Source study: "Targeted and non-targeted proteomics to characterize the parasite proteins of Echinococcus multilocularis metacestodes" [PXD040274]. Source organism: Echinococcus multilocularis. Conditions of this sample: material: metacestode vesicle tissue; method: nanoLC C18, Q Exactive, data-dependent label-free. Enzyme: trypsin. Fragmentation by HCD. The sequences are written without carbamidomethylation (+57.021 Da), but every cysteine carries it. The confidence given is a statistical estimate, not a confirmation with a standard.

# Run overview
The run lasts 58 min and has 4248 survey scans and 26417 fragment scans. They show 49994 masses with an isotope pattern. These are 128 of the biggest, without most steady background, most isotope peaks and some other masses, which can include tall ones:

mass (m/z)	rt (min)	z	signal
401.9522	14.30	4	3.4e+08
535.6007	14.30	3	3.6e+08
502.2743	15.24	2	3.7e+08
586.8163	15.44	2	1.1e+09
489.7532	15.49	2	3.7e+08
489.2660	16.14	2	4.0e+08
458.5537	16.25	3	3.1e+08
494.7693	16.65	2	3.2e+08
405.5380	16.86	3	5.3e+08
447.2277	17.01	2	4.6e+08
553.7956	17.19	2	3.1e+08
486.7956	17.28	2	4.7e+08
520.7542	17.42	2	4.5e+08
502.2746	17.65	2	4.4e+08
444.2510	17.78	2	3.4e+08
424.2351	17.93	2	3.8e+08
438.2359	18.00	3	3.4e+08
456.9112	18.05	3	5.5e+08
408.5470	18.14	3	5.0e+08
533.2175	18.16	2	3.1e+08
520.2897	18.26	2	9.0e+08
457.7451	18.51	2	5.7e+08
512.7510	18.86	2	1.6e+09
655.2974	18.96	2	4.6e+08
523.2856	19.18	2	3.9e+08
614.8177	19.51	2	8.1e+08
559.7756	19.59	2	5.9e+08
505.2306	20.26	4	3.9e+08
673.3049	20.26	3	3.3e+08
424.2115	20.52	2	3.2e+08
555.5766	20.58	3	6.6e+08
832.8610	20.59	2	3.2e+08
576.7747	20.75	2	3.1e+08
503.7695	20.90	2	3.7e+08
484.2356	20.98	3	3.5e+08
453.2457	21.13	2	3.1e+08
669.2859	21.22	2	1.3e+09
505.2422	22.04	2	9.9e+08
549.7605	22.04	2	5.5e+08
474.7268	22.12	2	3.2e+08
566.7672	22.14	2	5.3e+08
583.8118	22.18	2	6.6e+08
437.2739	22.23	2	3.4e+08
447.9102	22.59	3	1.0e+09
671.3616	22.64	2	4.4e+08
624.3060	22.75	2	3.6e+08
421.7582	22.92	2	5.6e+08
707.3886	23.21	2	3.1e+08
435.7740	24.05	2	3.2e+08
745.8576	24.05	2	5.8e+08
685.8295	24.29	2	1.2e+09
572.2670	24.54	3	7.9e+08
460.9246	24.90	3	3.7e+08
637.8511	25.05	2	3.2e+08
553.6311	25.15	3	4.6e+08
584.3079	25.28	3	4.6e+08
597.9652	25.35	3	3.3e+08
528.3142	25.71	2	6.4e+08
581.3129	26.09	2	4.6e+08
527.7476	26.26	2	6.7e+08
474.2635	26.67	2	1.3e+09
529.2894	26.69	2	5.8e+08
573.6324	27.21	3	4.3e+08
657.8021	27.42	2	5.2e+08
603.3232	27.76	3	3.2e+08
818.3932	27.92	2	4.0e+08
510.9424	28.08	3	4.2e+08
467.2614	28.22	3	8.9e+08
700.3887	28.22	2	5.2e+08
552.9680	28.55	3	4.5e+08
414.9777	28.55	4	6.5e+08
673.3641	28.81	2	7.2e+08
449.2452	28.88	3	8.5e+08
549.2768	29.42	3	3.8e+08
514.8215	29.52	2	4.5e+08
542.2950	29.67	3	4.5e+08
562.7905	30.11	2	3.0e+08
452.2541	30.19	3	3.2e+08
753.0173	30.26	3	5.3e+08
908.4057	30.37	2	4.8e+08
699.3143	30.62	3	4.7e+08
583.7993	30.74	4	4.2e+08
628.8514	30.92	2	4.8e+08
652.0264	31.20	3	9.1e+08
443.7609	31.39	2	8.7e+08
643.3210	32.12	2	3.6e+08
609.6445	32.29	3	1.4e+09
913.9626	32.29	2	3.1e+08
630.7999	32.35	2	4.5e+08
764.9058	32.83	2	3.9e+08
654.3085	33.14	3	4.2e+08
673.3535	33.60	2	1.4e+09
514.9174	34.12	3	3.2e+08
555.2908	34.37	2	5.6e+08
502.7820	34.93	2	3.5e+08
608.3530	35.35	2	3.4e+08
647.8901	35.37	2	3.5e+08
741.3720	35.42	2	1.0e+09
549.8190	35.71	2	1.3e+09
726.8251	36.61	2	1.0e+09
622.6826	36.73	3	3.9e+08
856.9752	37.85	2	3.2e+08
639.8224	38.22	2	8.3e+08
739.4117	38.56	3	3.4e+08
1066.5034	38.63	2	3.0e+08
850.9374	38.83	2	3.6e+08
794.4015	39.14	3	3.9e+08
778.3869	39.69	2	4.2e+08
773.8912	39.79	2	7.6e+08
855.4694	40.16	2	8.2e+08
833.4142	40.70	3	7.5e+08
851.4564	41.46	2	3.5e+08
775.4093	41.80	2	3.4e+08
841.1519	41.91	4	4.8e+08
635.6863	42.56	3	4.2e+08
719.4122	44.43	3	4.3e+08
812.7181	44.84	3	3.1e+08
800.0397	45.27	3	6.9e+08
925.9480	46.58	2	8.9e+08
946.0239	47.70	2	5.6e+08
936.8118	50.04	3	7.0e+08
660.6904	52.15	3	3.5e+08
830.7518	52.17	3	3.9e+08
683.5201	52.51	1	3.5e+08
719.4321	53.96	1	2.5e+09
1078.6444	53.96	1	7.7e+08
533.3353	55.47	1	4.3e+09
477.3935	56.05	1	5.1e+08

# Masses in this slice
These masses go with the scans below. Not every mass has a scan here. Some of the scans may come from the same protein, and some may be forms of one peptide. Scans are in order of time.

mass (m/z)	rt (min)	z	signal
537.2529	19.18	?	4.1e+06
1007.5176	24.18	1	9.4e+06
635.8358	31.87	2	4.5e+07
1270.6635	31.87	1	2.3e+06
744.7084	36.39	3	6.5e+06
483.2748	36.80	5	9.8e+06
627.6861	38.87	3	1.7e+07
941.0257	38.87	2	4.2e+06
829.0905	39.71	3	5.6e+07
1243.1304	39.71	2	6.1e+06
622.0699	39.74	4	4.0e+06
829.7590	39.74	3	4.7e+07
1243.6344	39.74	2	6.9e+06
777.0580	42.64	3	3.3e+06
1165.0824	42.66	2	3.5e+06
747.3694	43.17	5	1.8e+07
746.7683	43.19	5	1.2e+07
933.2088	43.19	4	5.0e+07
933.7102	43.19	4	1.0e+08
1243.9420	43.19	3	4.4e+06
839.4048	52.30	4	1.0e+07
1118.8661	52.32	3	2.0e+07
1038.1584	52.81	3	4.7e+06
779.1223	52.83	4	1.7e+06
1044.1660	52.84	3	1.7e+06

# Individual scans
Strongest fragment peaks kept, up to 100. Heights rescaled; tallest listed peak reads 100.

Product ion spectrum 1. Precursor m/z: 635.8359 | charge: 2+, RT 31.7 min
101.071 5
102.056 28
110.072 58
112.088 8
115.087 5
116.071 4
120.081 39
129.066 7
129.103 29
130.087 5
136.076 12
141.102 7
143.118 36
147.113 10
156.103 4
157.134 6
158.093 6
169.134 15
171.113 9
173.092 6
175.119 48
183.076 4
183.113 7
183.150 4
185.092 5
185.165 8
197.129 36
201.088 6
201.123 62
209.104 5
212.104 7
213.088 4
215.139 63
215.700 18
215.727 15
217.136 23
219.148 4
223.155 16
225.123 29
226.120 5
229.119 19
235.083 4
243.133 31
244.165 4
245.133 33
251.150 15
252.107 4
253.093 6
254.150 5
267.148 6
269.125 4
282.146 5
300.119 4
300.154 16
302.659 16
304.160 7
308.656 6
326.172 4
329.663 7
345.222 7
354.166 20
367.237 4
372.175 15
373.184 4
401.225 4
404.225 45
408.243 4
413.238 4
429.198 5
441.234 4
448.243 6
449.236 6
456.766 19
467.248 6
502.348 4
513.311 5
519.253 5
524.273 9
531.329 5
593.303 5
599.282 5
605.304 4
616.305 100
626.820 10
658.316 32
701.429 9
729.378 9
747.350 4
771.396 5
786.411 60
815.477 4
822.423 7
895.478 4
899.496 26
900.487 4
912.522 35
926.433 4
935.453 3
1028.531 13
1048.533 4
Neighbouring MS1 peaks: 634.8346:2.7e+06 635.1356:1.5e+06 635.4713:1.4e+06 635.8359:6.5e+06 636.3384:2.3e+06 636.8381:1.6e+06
Peptide call: EIEIGIPDATGR
Probability: 99%
Competing matches: none
Fragment assignments: a1 = 102.056; immonium R-17 = 112.088; y1-17 = 158.093; y1 = 175.119; a2 = 215.139; b2-18 = 225.123; b2 = 243.133; int. EIG-18 = 282.146; int. EIG = 300.154; y6^2+ = 308.656; int. IPD = 326.172; b3-18 = 354.166; b3 = 372.175; y4 = 404.225; int. IEIG = 413.238; b4-18 = 467.248; y5 = 519.253; b5-18 = 524.273; y6-17 = 599.282; y6 = 616.305; y8 = 786.411; y9 = 899.496; y10 = 1028.531

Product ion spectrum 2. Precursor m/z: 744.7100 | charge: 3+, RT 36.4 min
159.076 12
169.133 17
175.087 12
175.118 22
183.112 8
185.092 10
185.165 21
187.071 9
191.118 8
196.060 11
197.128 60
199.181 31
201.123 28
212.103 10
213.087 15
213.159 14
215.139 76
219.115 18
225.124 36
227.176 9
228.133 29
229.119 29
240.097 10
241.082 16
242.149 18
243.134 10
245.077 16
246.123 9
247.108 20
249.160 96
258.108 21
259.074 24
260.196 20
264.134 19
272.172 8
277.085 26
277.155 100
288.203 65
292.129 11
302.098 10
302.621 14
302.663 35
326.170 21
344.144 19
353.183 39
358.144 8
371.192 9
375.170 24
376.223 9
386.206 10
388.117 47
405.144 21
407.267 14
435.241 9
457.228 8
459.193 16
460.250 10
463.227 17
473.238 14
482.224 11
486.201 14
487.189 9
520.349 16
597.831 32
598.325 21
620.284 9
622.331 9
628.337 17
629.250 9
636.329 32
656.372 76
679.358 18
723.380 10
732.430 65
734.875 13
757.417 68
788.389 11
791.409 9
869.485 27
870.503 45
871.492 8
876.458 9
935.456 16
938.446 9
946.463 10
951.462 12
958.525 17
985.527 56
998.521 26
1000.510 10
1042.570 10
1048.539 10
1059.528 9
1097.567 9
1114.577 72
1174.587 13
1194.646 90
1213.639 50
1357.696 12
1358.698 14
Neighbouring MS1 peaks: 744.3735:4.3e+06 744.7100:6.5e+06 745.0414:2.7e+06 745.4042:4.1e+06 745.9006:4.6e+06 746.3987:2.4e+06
Peptide call: ELQEM[+15.9949]VQYPVEHPDLFLK via the M+1 peak
Probability: 99%
Competing matches: none
Fragment assignments: a2 = 215.139; b2-18 = 225.124; b2 = 243.134; y2 = 260.196; int. PVE = 326.170; b3-18 = 353.183; b3 = 371.192; int. M[+15.9949]VQ = 375.170; int. QEM[+15.9949] = 405.144; y3 = 407.267; y7^2+ = 435.241; int. PVEH = 463.227; int. PDLF = 473.238; b4-18 = 482.224; y4 = 520.349; y10^2+ = 597.831; b5-18 = 629.250; y11^2+ = 679.358; y6 = 732.430; y12-17^2+ = 734.875; y7 = 869.485; y8 = 998.521; y10 = 1194.646; y11 = 1357.696; y11 M+1 = 1358.698

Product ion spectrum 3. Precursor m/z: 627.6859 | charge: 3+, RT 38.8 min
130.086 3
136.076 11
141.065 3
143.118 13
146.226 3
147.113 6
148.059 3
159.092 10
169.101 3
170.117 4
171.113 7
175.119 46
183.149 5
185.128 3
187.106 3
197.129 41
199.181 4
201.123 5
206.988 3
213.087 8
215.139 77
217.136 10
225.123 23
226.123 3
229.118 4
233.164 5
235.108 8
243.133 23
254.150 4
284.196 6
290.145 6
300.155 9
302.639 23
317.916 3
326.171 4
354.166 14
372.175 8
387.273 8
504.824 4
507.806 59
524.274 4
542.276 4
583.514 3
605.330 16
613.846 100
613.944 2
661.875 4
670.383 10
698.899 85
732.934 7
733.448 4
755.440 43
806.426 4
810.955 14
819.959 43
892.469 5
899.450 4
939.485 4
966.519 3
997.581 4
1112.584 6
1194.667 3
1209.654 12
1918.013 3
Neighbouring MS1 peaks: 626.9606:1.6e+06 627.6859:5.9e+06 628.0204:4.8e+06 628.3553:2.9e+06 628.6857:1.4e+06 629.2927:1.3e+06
Compared with scan 1, the neutral mass is about 610.38 Da heavier. The peaks in common include that scan's b2, b3 and y1. Moved by the same mass, divided by the ion's charge: that scan's y6^2+ to 613.846 (y11^2+ here).
Peptide call: EIEIGIPDATGRLEVLR
Probability: 99%
Competing matches: none
Fragment assignments: int. IG-28 = 143.118; int. IG = 171.113; y1 = 175.119; int. EV-28 = 201.123; int. PD = 213.087; a2 = 215.139; b2-18 = 225.123; int. EV = 229.118; b2 = 243.133; int. IGI = 284.196; int. EIG = 300.155; int. IPD = 326.171; b3-18 = 354.166; b3 = 372.175; y3 = 387.273; y9^2+ = 507.806; b5-18 = 524.274; b5 = 542.276; y11-17^2+ = 605.330; y11^2+ = 613.846; y12-17^2+ = 661.875; y12^2+ = 670.383; y13^2+ = 698.899; y14^2+ = 755.440; y15-18^2+ = 810.955; y15^2+ = 819.959; y9-17 = 997.581; y11-17 = 1209.654

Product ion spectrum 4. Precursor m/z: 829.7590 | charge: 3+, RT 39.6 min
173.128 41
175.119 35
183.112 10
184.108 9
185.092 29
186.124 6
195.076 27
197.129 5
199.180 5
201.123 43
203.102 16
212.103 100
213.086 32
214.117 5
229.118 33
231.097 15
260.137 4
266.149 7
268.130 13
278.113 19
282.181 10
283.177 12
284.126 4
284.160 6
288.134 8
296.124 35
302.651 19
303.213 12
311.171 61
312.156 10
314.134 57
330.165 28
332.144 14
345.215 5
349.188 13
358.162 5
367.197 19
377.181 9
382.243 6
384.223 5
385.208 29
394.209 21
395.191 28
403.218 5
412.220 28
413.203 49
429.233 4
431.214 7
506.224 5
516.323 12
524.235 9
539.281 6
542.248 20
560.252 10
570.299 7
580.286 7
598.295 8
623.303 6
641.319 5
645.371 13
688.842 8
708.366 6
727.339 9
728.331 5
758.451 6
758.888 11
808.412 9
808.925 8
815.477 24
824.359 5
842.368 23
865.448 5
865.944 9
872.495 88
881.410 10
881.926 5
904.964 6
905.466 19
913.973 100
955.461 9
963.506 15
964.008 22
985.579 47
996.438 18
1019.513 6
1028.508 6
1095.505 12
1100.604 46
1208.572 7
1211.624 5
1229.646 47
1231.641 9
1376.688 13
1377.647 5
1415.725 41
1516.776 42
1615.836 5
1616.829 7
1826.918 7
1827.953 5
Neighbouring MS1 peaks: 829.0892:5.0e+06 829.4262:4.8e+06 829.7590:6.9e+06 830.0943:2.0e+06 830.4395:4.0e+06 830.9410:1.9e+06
Peptide call: ETTVEVPNVTWEDIGGLENVKR via the M+2 peak
Probability: 99%
Competing matches: none
Fragment assignments: int. TV-28 = 173.128; y1 = 175.119; int. TV-18 = 183.112; int. PN-28 = 184.108; int. NV-28 = 186.124; int. VP = 197.129; int. TV = 201.123; a2 = 203.102; int. PN = 212.103; b2-18 = 213.086; int. NV = 214.117; int. VE = 229.118; b2 = 231.097; int. TW-28 = 260.137; int. TW = 288.134; y2 = 303.213; int. VPN = 311.171; int. TVE-18 = 312.156; b3-18 = 314.134; int. TVE = 330.165; b3 = 332.144; int. EDI = 358.162; a4 = 403.218; int. PNVT = 412.220; b4-18 = 413.203; int. TVEV = 429.233; b4 = 431.214; y4 = 516.323; b5-18 = 542.248; b5 = 560.252; int. PNVTW = 598.295; b6-18 = 641.319; y5 = 645.371; y12^2+ = 708.366; int. PNVTWE = 727.339; y6 = 758.451; y13^2+ = 758.888; y7 = 815.477; y15^2+ = 865.448; y15^2+ M+1 = 865.944; y8 = 872.495; y16-18^2+ = 904.964; y16-17^2+ = 905.466; y16^2+ = 913.973; y17^2+ = 963.506; y17^2+ M+1 = 964.008; y9 = 985.579; y18-17^2+ = 1019.513; y10 = 1100.604; y11-18 = 1211.624; y11 = 1229.646; y12 = 1415.725; y13 = 1516.776; y14 = 1615.836; y14 M+1 = 1616.829; y16 = 1826.918

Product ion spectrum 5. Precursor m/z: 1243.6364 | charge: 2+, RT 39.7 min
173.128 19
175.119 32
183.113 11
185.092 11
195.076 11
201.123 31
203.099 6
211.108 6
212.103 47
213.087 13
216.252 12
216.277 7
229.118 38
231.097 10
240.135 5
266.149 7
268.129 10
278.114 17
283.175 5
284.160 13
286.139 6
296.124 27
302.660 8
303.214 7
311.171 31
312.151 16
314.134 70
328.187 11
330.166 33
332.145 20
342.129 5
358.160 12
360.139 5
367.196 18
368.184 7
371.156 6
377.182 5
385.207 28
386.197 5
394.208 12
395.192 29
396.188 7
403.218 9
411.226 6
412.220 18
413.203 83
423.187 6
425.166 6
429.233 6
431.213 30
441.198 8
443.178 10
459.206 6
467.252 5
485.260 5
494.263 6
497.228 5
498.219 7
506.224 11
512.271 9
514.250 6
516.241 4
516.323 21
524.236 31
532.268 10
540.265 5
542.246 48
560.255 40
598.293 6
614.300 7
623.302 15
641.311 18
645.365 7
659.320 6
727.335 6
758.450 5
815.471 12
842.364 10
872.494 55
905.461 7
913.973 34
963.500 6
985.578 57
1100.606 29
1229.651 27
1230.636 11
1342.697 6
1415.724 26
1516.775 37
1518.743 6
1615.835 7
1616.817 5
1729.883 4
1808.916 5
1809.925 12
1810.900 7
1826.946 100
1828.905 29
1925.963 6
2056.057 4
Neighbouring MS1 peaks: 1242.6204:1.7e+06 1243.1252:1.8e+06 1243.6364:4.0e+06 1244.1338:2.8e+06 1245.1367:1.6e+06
Peptide call: ETTVEVPNVTWEDIGGLENVKR via the M+1 peak
Probability: 99%
Competing matches: none
Fragment assignments: int. TV-28 = 173.128; y1 = 175.119; int. TV-18 = 183.113; int. TV = 201.123; a2 = 203.099; int. VE-18 = 211.108; int. PN = 212.103; b2-18 = 213.087; int. VE = 229.118; b2 = 231.097; int. DIG = 286.139; y2 = 303.214; int. VPN = 311.171; b3-18 = 314.134; int. VEV = 328.187; int. TVE = 330.166; b3 = 332.145; int. EDI = 358.160; a4 = 403.218; int. PNVT = 412.220; b4-18 = 413.203; int. TVEV = 429.233; b4 = 431.213; int. VTWE = 516.241; y4 = 516.323; b5-18 = 542.246; b5 = 560.255; int. PNVTW = 598.293; b6-18 = 641.311; y5 = 645.365; b6 = 659.320; int. PNVTWE = 727.335; y6 = 758.450; y7 = 815.471; y8 = 872.494; y16-17^2+ = 905.461; y16^2+ = 913.973; y17^2+ = 963.500; y9 = 985.578; y10 = 1100.606; y11 = 1229.651; y12 = 1415.724; y13 = 1516.775; y14 = 1615.835; y15 = 1729.883; y16-18 = 1808.916; y16-17 = 1809.925; y16 = 1826.946

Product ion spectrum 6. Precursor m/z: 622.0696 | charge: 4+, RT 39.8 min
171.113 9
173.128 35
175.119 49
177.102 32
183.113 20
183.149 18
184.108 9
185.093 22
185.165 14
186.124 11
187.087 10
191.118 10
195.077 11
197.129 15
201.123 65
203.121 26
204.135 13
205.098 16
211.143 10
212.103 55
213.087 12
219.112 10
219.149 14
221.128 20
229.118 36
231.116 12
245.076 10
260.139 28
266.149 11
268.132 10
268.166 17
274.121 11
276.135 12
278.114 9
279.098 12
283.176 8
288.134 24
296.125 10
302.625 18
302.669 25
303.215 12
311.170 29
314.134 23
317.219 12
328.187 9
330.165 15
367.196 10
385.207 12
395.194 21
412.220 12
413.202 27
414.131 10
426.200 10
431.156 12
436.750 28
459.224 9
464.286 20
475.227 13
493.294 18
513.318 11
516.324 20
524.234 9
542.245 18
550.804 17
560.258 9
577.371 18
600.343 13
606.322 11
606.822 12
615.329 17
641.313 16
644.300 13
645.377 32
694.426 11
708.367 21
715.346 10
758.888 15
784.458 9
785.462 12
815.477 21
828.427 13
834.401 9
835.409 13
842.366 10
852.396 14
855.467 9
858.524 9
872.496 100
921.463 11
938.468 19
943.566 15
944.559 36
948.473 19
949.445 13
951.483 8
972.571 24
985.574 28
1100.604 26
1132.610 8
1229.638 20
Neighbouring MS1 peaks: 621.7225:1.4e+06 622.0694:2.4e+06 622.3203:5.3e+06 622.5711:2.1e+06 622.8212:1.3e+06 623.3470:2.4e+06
Peptide call: ETTVEVPNVTWEDIGGLENVKR
Probability: 99%
Competing matches: none
Fragment assignments: y1 = 175.119; b2-18 = 213.087; y2 = 303.215; int. VPN = 311.170; b3-18 = 314.134; int. VEV = 328.187; int. TVE = 330.165; int. PNVT = 412.220; b4-18 = 413.202; int. WED = 431.156; y8^2+ = 436.750; y9^2+ = 493.294; y4 = 516.324; b5-18 = 542.245; y10^2+ = 550.804; b5 = 560.258; y11-18^2+ = 606.322; y11-17^2+ = 606.822; y11^2+ = 615.329; b6-18 = 641.313; y5 = 645.377; y12^2+ = 708.367; y13^2+ = 758.888; y7 = 815.477; b8-18 = 852.396; y8-17 = 855.467; y8 = 872.496; b9-18 = 951.483; y9 = 985.574; y10 = 1100.604; y11 = 1229.638

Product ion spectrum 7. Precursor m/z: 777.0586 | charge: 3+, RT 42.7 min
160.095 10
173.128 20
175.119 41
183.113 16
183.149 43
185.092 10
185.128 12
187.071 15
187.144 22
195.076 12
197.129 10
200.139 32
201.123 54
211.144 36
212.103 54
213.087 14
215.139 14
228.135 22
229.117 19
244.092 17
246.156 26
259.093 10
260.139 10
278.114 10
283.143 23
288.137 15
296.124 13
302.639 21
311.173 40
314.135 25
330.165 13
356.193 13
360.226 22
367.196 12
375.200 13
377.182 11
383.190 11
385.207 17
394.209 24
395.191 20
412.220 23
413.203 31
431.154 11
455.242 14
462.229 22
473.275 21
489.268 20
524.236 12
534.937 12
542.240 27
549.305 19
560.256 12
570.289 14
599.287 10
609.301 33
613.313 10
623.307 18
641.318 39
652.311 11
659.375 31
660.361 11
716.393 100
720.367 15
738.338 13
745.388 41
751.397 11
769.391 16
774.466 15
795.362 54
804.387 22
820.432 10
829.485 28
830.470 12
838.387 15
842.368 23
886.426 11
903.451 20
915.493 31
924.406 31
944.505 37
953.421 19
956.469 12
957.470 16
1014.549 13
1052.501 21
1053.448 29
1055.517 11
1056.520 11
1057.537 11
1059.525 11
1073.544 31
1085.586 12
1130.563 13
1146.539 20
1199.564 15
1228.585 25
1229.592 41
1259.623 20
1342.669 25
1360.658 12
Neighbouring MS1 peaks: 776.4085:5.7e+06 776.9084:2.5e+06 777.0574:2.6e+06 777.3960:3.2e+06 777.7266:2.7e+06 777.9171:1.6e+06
Relative to scan 6, the neutral mass is about 156.10 Da lighter. Shared peaks include scan 6's b5. Shifted by that mass: that scan's y4 to 360.226 (y3 here), y7 to 659.375 (y6 here), y8 to 716.393 (y7 here), y9 to 829.485 (y8 here), y10 to 944.505 (y9 here).
Peptide call: ETTVEVPNVTWEDIGGLENVK
Probability: 99%
Competing matches: none
Fragment assignments: b2-18 = 213.087; int. IGG = 228.135; int. VPN = 311.173; b3-18 = 314.135; int. TVE = 330.165; y3 = 360.226; int. PNVT = 412.220; b4-18 = 413.203; int. WED = 431.154; y4 = 489.268; b5-18 = 542.240; b5 = 560.256; b6-18 = 641.318; y6 = 659.375; y7 = 716.393; y8 = 829.485; y9 = 944.505; y10-18 = 1055.517; y10-17 = 1056.520; y10 = 1073.544; y11 = 1259.623; y12-18 = 1342.669; y12 = 1360.658

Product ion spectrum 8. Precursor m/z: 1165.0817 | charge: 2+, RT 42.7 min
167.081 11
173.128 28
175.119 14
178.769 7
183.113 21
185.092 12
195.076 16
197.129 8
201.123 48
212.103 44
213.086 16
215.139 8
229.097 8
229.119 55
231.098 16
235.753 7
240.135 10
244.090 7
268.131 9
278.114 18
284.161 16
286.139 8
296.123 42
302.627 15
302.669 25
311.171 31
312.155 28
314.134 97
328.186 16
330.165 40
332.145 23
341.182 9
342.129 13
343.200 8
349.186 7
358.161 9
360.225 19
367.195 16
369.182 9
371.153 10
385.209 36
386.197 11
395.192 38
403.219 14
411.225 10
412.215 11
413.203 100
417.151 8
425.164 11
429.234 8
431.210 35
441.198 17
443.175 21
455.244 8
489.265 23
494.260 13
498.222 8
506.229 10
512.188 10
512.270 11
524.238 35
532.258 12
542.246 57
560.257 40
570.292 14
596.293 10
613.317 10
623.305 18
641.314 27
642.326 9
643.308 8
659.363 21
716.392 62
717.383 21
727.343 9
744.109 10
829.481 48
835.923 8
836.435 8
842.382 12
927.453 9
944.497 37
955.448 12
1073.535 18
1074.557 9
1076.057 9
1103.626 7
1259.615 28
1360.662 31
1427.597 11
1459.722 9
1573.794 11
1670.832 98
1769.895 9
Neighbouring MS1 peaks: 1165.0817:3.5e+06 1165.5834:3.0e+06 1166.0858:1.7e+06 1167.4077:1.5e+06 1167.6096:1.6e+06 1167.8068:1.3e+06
Same neutral mass as scan 7, in a different charge state and at about the same time. Shared peaks include that scan's y4, y6, y7, y8, y9, y10, y11 and y12.
Peptide call: ETTVEVPNVTWEDIGGLENVK
Probability: 99%
Competing matches: none
Fragment assignments: int. TV-28 = 173.128; int. TV-18 = 183.113; int. VP = 197.129; int. TV = 201.123; int. PN = 212.103; b2-18 = 213.086; int. VE = 229.119; b2 = 231.098; int. EN = 244.090; int. DIG = 286.139; int. VPN = 311.171; int. TVE-18 = 312.155; b3-18 = 314.134; int. VEV = 328.186; int. TVE = 330.165; b3 = 332.145; y3-17 = 343.200; int. EDI = 358.161; y3 = 360.225; a4 = 403.219; int. PNVT = 412.215; b4-18 = 413.203; int. TVEV = 429.234; b4 = 431.210; y4 = 489.265; a5 = 532.258; b5-18 = 542.246; b5 = 560.257; b6-18 = 641.314; y6 = 659.363; y7 = 716.392; int. PNVTWE = 727.343; y8 = 829.481; y15^2+ = 835.923; y9 = 944.497; y10 = 1073.535; y11 = 1259.615; y12 = 1360.662; y13 = 1459.722; y14 = 1573.794; y15 = 1670.832; y16 = 1769.895

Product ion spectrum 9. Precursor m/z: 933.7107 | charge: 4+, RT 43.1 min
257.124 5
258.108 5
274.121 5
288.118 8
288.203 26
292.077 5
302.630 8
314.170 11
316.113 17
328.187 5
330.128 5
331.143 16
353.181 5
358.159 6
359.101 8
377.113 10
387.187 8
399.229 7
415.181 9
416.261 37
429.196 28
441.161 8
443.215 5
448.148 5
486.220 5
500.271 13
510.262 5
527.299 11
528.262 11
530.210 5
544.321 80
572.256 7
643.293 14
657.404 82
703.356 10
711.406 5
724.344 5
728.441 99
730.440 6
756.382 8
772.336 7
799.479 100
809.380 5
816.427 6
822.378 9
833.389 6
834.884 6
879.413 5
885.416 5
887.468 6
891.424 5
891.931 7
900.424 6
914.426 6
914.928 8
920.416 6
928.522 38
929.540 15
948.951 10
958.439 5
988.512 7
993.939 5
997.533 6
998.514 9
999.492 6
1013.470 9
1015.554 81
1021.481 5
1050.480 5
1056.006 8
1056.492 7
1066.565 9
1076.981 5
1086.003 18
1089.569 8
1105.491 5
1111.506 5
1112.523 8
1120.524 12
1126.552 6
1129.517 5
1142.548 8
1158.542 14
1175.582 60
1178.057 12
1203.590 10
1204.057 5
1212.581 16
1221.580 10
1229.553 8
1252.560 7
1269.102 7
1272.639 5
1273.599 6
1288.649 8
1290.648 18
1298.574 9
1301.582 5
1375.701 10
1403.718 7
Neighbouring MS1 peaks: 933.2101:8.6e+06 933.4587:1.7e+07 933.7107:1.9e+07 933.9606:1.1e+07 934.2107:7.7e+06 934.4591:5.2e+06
Peptide call: LAEDVDLEQIANDAHGHVGADLASLCSEAALQQIR via the M+2 peak
Probability: 99%
Competing matches: none
Fragment assignments: int. QQ = 257.124; int. EQ = 258.108; int. LC = 274.121; int. SEA = 288.118; y2 = 288.203; b3 = 314.170; int. AED = 316.113; int. VDL = 328.187; int. DVD = 330.128; int. DLE = 358.159; int. CSE-18 = 359.101; int. CSE = 377.113; int. DLAS = 387.187; int. AEDV = 415.181; y3 = 416.261; b4 = 429.196; int. DVDL = 443.215; int. CSEA = 448.148; int. DLEQ = 486.220; a5 = 500.271; b5-18 = 510.262; y4-17 = 527.299; b5 = 528.262; y4 = 544.321; b6 = 643.293; y5 = 657.404; y6-17 = 711.406; b21^3+ = 724.344; y6 = 728.441; b7 = 756.382; y7 = 799.479; b15-17^2+ = 809.380; b8 = 885.416; b17^2+ = 914.928; y8 = 928.522; y9-18 = 997.533; b9 = 1013.470; y9 = 1015.554; b21^2+ = 1086.003; b10 = 1126.552; b22^2+ = 1142.548; y10 = 1175.582; b23^2+ = 1178.057; b24-18^2+ = 1212.581; b24^2+ = 1221.580; y12 = 1375.701

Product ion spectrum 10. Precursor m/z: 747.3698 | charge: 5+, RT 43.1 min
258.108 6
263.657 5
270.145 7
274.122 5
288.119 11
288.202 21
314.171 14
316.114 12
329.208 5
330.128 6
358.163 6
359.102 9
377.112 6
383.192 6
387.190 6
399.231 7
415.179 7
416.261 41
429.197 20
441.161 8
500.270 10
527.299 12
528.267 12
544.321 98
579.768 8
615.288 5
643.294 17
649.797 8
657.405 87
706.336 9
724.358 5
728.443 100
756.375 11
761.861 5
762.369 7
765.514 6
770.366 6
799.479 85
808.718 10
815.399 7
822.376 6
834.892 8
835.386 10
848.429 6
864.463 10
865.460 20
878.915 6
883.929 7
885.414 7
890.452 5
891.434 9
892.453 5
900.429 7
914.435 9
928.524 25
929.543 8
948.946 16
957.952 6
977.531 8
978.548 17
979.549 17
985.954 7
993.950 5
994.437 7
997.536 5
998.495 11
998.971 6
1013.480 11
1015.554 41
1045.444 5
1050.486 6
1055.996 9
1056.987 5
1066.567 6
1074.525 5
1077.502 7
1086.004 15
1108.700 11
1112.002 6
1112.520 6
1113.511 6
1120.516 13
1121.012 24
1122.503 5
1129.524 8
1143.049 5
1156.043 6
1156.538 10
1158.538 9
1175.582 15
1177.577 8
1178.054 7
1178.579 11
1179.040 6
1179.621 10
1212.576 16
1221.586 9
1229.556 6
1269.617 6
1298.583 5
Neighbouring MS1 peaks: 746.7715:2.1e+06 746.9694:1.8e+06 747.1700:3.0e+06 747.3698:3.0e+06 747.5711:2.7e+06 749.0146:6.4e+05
Peptide call: LAEDVDLEQIANDAHGHVGADLASLCSEAALQQIR via the M+3 peak
Probability: 99%
Competing matches: none
Fragment assignments: int. EQ = 258.108; int. LC = 274.122; int. SEA = 288.119; y2 = 288.202; b3 = 314.171; int. AED = 316.114; y5^2+ = 329.208; int. DVD = 330.128; int. DLE = 358.163; int. CSE-18 = 359.102; int. CSE = 377.112; int. DLAS = 387.190; y3-17 = 399.231; y3 = 416.261; b4 = 429.197; a5 = 500.270; y4-17 = 527.299; b5 = 528.267; y4 = 544.321; b6 = 643.294; y5 = 657.405; y6 = 728.443; b7 = 756.375; y7 = 799.479; b8 = 885.414; y8 = 928.524; y9-18 = 997.536; b9 = 1013.480; y9 = 1015.554; b21^2+ = 1086.004; y10 = 1175.582; b23^2+ = 1178.054; b24-18^2+ = 1212.576; b24^2+ = 1221.586; b25-17^2+ = 1269.617

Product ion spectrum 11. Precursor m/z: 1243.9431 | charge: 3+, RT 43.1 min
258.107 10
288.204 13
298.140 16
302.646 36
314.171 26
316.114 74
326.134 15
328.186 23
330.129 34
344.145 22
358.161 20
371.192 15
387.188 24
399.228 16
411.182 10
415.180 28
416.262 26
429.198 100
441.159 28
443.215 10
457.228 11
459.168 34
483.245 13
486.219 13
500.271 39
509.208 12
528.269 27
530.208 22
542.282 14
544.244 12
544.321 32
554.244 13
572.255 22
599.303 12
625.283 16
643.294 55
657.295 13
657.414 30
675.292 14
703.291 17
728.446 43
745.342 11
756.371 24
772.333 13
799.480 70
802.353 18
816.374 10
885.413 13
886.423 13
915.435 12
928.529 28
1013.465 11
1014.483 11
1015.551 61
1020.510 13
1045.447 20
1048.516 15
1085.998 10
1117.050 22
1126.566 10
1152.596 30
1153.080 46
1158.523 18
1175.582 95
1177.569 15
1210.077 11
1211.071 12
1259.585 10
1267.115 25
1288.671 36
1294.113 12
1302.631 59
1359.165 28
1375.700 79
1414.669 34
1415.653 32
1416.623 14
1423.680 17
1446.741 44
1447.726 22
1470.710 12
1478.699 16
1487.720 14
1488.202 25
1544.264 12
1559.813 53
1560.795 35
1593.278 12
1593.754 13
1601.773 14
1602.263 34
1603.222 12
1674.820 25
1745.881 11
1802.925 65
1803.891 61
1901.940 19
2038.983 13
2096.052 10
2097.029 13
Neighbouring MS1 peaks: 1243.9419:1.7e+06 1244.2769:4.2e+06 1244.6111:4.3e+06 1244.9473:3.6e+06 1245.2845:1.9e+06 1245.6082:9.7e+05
Peptide call: LAEDVDLEQIANDAHGHVGADLASLCSEAALQQIR
Probability: 99%
Competing matches: none
Fragment assignments: int. EQ = 258.107; y2 = 288.204; b3 = 314.171; int. AED = 316.114; int. EDV-18 = 326.134; int. VDL = 328.186; int. DVD = 330.129; int. EDV = 344.145; int. DLE = 358.161; int. LEQ = 371.192; int. DLAS = 387.188; y3-17 = 399.228; b4-18 = 411.182; int. AEDV = 415.180; y3 = 416.262; b4 = 429.198; int. DVDL = 443.215; int. VDLE = 457.228; int. EDVD = 459.168; int. DLEQ = 486.219; a5 = 500.271; b5 = 528.269; y4 = 544.321; b6-18 = 625.283; b6 = 643.294; y5 = 657.414; y6 = 728.446; b7 = 756.371; y7 = 799.480; b8 = 885.413; b8 M+1 = 886.423; y8 = 928.529; b9 = 1013.465; y9 = 1015.551; y20^2+ = 1048.516; b21^2+ = 1085.998; y21^2+ = 1117.050; b10 = 1126.566; y22^2+ = 1152.596; y10 = 1175.582; y23^2+ = 1210.077; y24^2+ = 1267.115; y11 = 1288.671; y25-17^2+ = 1294.113; y25^2+ = 1302.631; y26^2+ = 1359.165; y12 = 1375.700; y27-17^2+ = 1414.669; y13 = 1446.741; y28-18^2+ = 1478.699; y28^2+ = 1487.720; y29^2+ = 1544.264; y14 = 1559.813; y30-17^2+ = 1593.278; b31^2+ = 1593.754; y30^2+ = 1601.773; y30^2+ M+1 = 1602.263; y15 = 1674.820; y16 = 1745.881; y17 = 1802.925; y18 = 1901.940; b20-17 = 2038.983; y20 = 2096.052

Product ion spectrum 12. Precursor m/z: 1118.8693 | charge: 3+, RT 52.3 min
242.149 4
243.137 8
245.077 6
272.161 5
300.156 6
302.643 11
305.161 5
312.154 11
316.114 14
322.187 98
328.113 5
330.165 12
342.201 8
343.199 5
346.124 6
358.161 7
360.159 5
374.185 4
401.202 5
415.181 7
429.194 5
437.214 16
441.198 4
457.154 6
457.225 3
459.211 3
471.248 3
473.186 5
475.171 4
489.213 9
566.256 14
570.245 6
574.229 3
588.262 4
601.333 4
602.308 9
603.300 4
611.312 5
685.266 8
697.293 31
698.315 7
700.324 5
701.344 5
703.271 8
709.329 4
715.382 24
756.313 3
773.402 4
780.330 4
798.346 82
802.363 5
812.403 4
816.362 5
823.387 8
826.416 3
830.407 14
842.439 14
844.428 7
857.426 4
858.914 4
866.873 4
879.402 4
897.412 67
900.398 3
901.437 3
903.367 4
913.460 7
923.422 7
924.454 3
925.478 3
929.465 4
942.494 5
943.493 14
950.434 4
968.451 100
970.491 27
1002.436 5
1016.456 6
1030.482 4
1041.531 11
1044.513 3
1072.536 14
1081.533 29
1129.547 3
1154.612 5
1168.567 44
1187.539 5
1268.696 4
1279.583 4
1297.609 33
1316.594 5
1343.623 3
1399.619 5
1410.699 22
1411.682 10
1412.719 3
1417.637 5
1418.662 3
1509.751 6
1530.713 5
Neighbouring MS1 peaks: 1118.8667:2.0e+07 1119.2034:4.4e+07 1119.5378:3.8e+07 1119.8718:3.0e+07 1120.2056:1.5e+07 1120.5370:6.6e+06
Peptide call: NKMDLIDLEDETIDAEVLESLAVTMEDFR
Probability: 99%
Competing matches: none
Fragment assignments: int. ED = 245.077; int. SLA = 272.161; int. IDA = 300.156; y2-17 = 305.161; int. TID-18 = 312.154; int. DAE = 316.114; y2 = 322.187; int. DET-18 = 328.113; int. TID = 330.165; int. DLI = 342.201; int. DET = 346.124; int. DLE = 358.161; int. MDL = 360.159; b3 = 374.185; int. TIDA = 401.202; int. DAEV = 415.181; int. IDAE = 429.194; y3 = 437.214; int. DLID = 457.225; int. DETI = 459.211; int. IDLE = 471.248; int. DLED = 473.186; b4 = 489.213; y4 = 566.256; y5 = 697.293; b12-18^2+ = 700.324; b12^2+ = 709.329; b6 = 715.382; y6-18 = 780.330; y6 = 798.346; b7-18 = 812.403; b14^2+ = 823.387; b7 = 830.407; y7-18 = 879.402; y7 = 897.412; b16^2+ = 923.422; b8-18 = 925.478; b8 = 943.493; y8-18 = 950.434; y8 = 968.451; b9 = 1072.536; y9 = 1081.533; y10 = 1168.567; y11 = 1297.609; b11 = 1316.594; y12 = 1410.699; b12 = 1417.637; y13 = 1509.751

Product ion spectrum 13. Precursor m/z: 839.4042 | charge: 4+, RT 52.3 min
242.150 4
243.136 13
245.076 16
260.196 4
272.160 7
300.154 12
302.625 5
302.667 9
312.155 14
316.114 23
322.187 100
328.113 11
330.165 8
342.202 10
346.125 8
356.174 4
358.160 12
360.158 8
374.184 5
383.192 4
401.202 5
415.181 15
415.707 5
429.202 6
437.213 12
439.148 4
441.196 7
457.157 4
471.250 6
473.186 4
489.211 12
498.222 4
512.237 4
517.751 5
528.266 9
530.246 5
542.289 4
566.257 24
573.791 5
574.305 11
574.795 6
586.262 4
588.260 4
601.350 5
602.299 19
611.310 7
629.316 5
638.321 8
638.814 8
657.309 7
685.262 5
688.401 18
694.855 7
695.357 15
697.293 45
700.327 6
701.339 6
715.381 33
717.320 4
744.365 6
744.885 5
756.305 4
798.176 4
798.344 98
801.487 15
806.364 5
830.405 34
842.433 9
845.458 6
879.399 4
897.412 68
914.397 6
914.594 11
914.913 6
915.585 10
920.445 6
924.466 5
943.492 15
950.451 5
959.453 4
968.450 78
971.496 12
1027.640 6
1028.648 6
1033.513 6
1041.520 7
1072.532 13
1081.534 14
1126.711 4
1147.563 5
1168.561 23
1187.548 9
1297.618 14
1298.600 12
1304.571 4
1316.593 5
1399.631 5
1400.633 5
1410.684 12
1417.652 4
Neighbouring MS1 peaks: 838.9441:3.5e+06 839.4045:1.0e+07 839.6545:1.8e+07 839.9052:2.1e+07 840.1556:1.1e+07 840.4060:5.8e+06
The same neutral mass as scan 12, in a different charge state and at about the same time. Recurring here: scan 12's y5, y6, y7, y8, y9, y10, y11 and y12.
Peptide call: NKMDLIDLEDETIDAEVLESLAVTMEDFR
Probability: 99%
Competing matches: none
Fragment assignments: int. ED = 245.076; int. SLA = 272.160; int. IDA = 300.154; int. TID-18 = 312.155; int. DAE = 316.114; y2 = 322.187; int. DET-18 = 328.113; int. TID = 330.165; int. DLI = 342.202; int. DET = 346.125; b3-18 = 356.174; int. DLE = 358.160; int. MDL = 360.158; b3 = 374.184; int. TIDA = 401.202; int. DAEV = 415.181; b7^2+ = 415.707; y3 = 437.213; int. DLED = 473.186; b4 = 489.211; y4 = 566.257; a5 = 574.305; b5 = 602.299; y5 = 697.293; b12-18^2+ = 700.327; b6 = 715.381; y6 = 798.344; b7 = 830.405; y7-18 = 879.399; y7 = 897.412; b16-17^2+ = 914.913; b8 = 943.492; y8-18 = 950.451; y8 = 968.450; b9 = 1072.532; y9 = 1081.534; y10 = 1168.561; b10 = 1187.548; y11 = 1297.618; b11-18 = 1298.600; b11 = 1316.593; b12-18 = 1399.631; b12-17 = 1400.633; y12 = 1410.684; b12 = 1417.652

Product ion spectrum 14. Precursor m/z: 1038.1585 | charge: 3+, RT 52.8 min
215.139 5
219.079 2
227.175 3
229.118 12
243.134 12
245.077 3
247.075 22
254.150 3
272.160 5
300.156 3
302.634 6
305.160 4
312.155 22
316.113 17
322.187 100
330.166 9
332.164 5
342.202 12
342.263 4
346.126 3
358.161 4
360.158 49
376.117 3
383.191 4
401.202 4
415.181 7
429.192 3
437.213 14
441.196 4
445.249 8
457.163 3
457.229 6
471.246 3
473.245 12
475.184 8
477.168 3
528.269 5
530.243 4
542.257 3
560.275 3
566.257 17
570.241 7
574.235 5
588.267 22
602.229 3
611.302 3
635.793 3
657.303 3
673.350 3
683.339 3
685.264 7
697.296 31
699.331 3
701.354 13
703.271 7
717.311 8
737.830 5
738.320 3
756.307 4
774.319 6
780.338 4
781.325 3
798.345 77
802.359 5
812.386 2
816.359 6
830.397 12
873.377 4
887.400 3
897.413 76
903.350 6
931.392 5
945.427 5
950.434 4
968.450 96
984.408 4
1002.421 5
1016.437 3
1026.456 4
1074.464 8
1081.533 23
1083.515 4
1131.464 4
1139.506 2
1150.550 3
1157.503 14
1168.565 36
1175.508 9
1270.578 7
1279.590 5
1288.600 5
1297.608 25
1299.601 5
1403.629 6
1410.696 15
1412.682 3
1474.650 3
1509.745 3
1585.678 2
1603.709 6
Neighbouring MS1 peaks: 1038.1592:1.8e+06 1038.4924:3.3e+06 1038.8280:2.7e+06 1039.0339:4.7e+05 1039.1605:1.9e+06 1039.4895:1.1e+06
Relative to scan 12, the neutral mass is about 242.13 Da lighter. Recurring here: scan 12's y5, y6, y7, y8, y9, y10, y11 and y12. Moved by the same mass: that scan's b4 to 247.075 (b2 here), b6 to 473.245 (b4 here), b7 to 588.267 (b5 here), b8 to 701.354 (b6 here), b9 to 830.397 (b7 here).
Peptide call: MDLIDLEDETIDAEVLESLAVTMEDFR
Probability: 99%
Competing matches: none
Fragment assignments: int. TI = 215.139; a2 = 219.079; int. LI = 227.175; int. DL = 229.118; int. LE = 243.134; int. ED = 245.077; b2 = 247.075; int. SLA-18 = 254.150; int. SLA = 272.160; int. IDA = 300.156; y2-17 = 305.160; int. TID-18 = 312.155; int. DAE = 316.113; y2 = 322.187; int. TID = 330.166; a3 = 332.164; int. DLI = 342.202; int. DET = 346.126; int. DLE = 358.161; b3 = 360.158; int. MED = 376.117; int. TIDA = 401.202; int. DAEV = 415.181; y3 = 437.213; a4 = 445.249; int. DLID = 457.229; int. IDLE = 471.246; b4 = 473.245; int. TMED = 477.168; a5 = 560.275; y4 = 566.257; b5 = 588.267; b6-18 = 683.339; y5 = 697.296; b6 = 701.354; y6-18 = 780.338; y6-17 = 781.325; y6 = 798.345; b7-18 = 812.386; b7 = 830.397; y7 = 897.413; b8 = 945.427; y8-18 = 950.434; y8 = 968.450; b9 = 1074.464; y9 = 1081.533; y10-18 = 1150.550; b10-18 = 1157.503; y10 = 1168.565; b10 = 1175.508; b11-18 = 1270.578; y11-18 = 1279.590; b11 = 1288.600; y11 = 1297.608; b12 = 1403.629; y12 = 1410.696; b13 = 1474.650; b14 = 1603.709

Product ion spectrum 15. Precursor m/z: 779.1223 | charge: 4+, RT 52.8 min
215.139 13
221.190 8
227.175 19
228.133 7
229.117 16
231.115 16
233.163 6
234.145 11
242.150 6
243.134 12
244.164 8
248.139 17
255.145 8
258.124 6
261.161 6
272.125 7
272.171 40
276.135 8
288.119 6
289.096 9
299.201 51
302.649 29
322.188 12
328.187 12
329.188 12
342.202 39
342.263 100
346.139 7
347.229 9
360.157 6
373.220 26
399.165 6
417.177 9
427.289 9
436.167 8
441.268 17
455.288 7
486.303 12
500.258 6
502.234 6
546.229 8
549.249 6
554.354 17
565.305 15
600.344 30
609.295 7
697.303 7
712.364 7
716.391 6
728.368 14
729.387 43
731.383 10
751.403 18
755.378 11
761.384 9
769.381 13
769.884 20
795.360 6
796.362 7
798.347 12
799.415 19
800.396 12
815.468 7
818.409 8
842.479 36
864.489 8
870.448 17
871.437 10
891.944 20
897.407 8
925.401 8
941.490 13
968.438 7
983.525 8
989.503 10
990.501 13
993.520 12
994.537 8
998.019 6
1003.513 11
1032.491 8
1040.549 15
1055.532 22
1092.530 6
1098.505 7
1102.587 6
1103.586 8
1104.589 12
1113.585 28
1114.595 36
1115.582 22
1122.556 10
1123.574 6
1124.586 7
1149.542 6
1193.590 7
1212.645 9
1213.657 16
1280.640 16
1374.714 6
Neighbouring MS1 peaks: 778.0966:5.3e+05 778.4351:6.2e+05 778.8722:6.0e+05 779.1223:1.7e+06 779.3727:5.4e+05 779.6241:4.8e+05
Peptide call: MDLIDLEDETIDAEVLESLAVTMEDFR via the M+1 peak
Probability: 80%
Competing matches: none
Fragment assignments: y2 = 322.188; b3 = 360.157; y5 = 697.303; y13^2+ = 755.378; y6 = 798.347; y7 = 897.407; y8 = 968.438

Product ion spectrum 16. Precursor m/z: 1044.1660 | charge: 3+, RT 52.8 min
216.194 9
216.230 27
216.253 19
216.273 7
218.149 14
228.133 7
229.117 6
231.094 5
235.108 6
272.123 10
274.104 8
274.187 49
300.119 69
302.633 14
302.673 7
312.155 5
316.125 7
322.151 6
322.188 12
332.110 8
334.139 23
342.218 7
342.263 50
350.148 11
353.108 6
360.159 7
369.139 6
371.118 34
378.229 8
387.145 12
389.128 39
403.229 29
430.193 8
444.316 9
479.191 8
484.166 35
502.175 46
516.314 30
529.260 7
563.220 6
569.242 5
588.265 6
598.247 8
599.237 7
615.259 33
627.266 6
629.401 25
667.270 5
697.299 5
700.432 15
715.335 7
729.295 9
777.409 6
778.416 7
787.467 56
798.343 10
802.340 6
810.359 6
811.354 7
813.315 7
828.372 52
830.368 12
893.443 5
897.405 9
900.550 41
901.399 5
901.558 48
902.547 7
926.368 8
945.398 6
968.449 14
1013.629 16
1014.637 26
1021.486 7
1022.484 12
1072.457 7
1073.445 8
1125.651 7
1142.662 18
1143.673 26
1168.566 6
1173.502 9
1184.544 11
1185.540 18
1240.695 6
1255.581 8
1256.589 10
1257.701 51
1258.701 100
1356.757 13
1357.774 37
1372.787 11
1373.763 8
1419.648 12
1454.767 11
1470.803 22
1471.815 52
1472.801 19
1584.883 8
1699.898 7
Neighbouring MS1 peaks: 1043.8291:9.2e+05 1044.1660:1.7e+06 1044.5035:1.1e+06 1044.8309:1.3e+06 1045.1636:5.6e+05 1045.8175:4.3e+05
Peptide call: M[+15.9949]DLIDLEDETIDAEVLESLAVTMEDFR via the M+2 peak
Probability: 65%
Competing matches: none
Fragment assignments: b3-64 = 312.155; y2 = 322.188; y5 = 697.299; y6 = 798.343; b7-18 = 828.372; y7 = 897.405; y8 = 968.449; b9-18 = 1072.457; y10 = 1168.566; b10-18 = 1173.502

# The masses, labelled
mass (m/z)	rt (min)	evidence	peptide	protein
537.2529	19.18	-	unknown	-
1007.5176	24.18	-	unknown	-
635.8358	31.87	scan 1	EIEIGIPDATGR	vesicle-fusing ATPase (A0A068XZ47)
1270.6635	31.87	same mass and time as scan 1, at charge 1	EIEIGIPDATGR	vesicle-fusing ATPase (A0A068XZ47)
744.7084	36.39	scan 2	ELQEM[+15.9949]VQYPVEHPDLFLK via the M+1 peak	vesicle-fusing ATPase (A0A068XZ47)
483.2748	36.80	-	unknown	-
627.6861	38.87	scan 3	EIEIGIPDATGRLEVLR	vesicle-fusing ATPase (A0A068XZ47)
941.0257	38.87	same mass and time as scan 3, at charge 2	EIEIGIPDATGRLEVLR	vesicle-fusing ATPase (A0A068XZ47)
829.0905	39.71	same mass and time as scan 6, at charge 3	ETTVEVPNVTWEDIGGLENVKR	vesicle-fusing ATPase (A0A068XZ47)
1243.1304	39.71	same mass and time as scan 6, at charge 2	ETTVEVPNVTWEDIGGLENVKR	vesicle-fusing ATPase (A0A068XZ47)
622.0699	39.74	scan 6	ETTVEVPNVTWEDIGGLENVKR	vesicle-fusing ATPase (A0A068XZ47)
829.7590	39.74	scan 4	ETTVEVPNVTWEDIGGLENVKR via the M+2 peak	vesicle-fusing ATPase (A0A068XZ47)
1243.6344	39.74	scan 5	ETTVEVPNVTWEDIGGLENVKR via the M+1 peak	vesicle-fusing ATPase (A0A068XZ47)
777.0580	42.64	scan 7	ETTVEVPNVTWEDIGGLENVK	vesicle-fusing ATPase (A0A068XZ47)
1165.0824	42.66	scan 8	ETTVEVPNVTWEDIGGLENVK	vesicle-fusing ATPase (A0A068XZ47)
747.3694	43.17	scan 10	LAEDVDLEQIANDAHGHVGADLASLCSEAALQQIR via the M+3 peak	vesicle-fusing ATPase (A0A068XZ47)
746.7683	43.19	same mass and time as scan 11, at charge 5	LAEDVDLEQIANDAHGHVGADLASLCSEAALQQIR	vesicle-fusing ATPase (A0A068XZ47)
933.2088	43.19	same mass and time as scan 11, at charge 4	LAEDVDLEQIANDAHGHVGADLASLCSEAALQQIR	vesicle-fusing ATPase (A0A068XZ47)
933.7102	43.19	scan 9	LAEDVDLEQIANDAHGHVGADLASLCSEAALQQIR via the M+2 peak	vesicle-fusing ATPase (A0A068XZ47)
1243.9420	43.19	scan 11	LAEDVDLEQIANDAHGHVGADLASLCSEAALQQIR	vesicle-fusing ATPase (A0A068XZ47)
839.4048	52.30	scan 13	NKMDLIDLEDETIDAEVLESLAVTMEDFR	vesicle-fusing ATPase (A0A068XZ47)
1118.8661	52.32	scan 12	NKMDLIDLEDETIDAEVLESLAVTMEDFR	vesicle-fusing ATPase (A0A068XZ47)
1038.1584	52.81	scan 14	MDLIDLEDETIDAEVLESLAVTMEDFR	vesicle-fusing ATPase (A0A068XZ47)
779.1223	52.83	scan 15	MDLIDLEDETIDAEVLESLAVTMEDFR via the M+1 peak (uncertain)	vesicle-fusing ATPase (A0A068XZ47), if the peptide is right
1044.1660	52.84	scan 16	M[+15.9949]DLIDLEDETIDAEVLESLAVTMEDFR via the M+2 peak (uncertain)	vesicle-fusing ATPase (A0A068XZ47), if the peptide is right

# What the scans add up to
- Scans 1, 2, 3, 4, 5, 6, 7, 8, 9, 10, 11, 12, 13 and 14: 8 peptides of vesicle-fusing ATPase (EmuJ_000471600, A0A068XZ47). These scans cover residues 359-375, 383-446 and 459-498 of its 796 residues. Scans 15 and 16 may belong here too.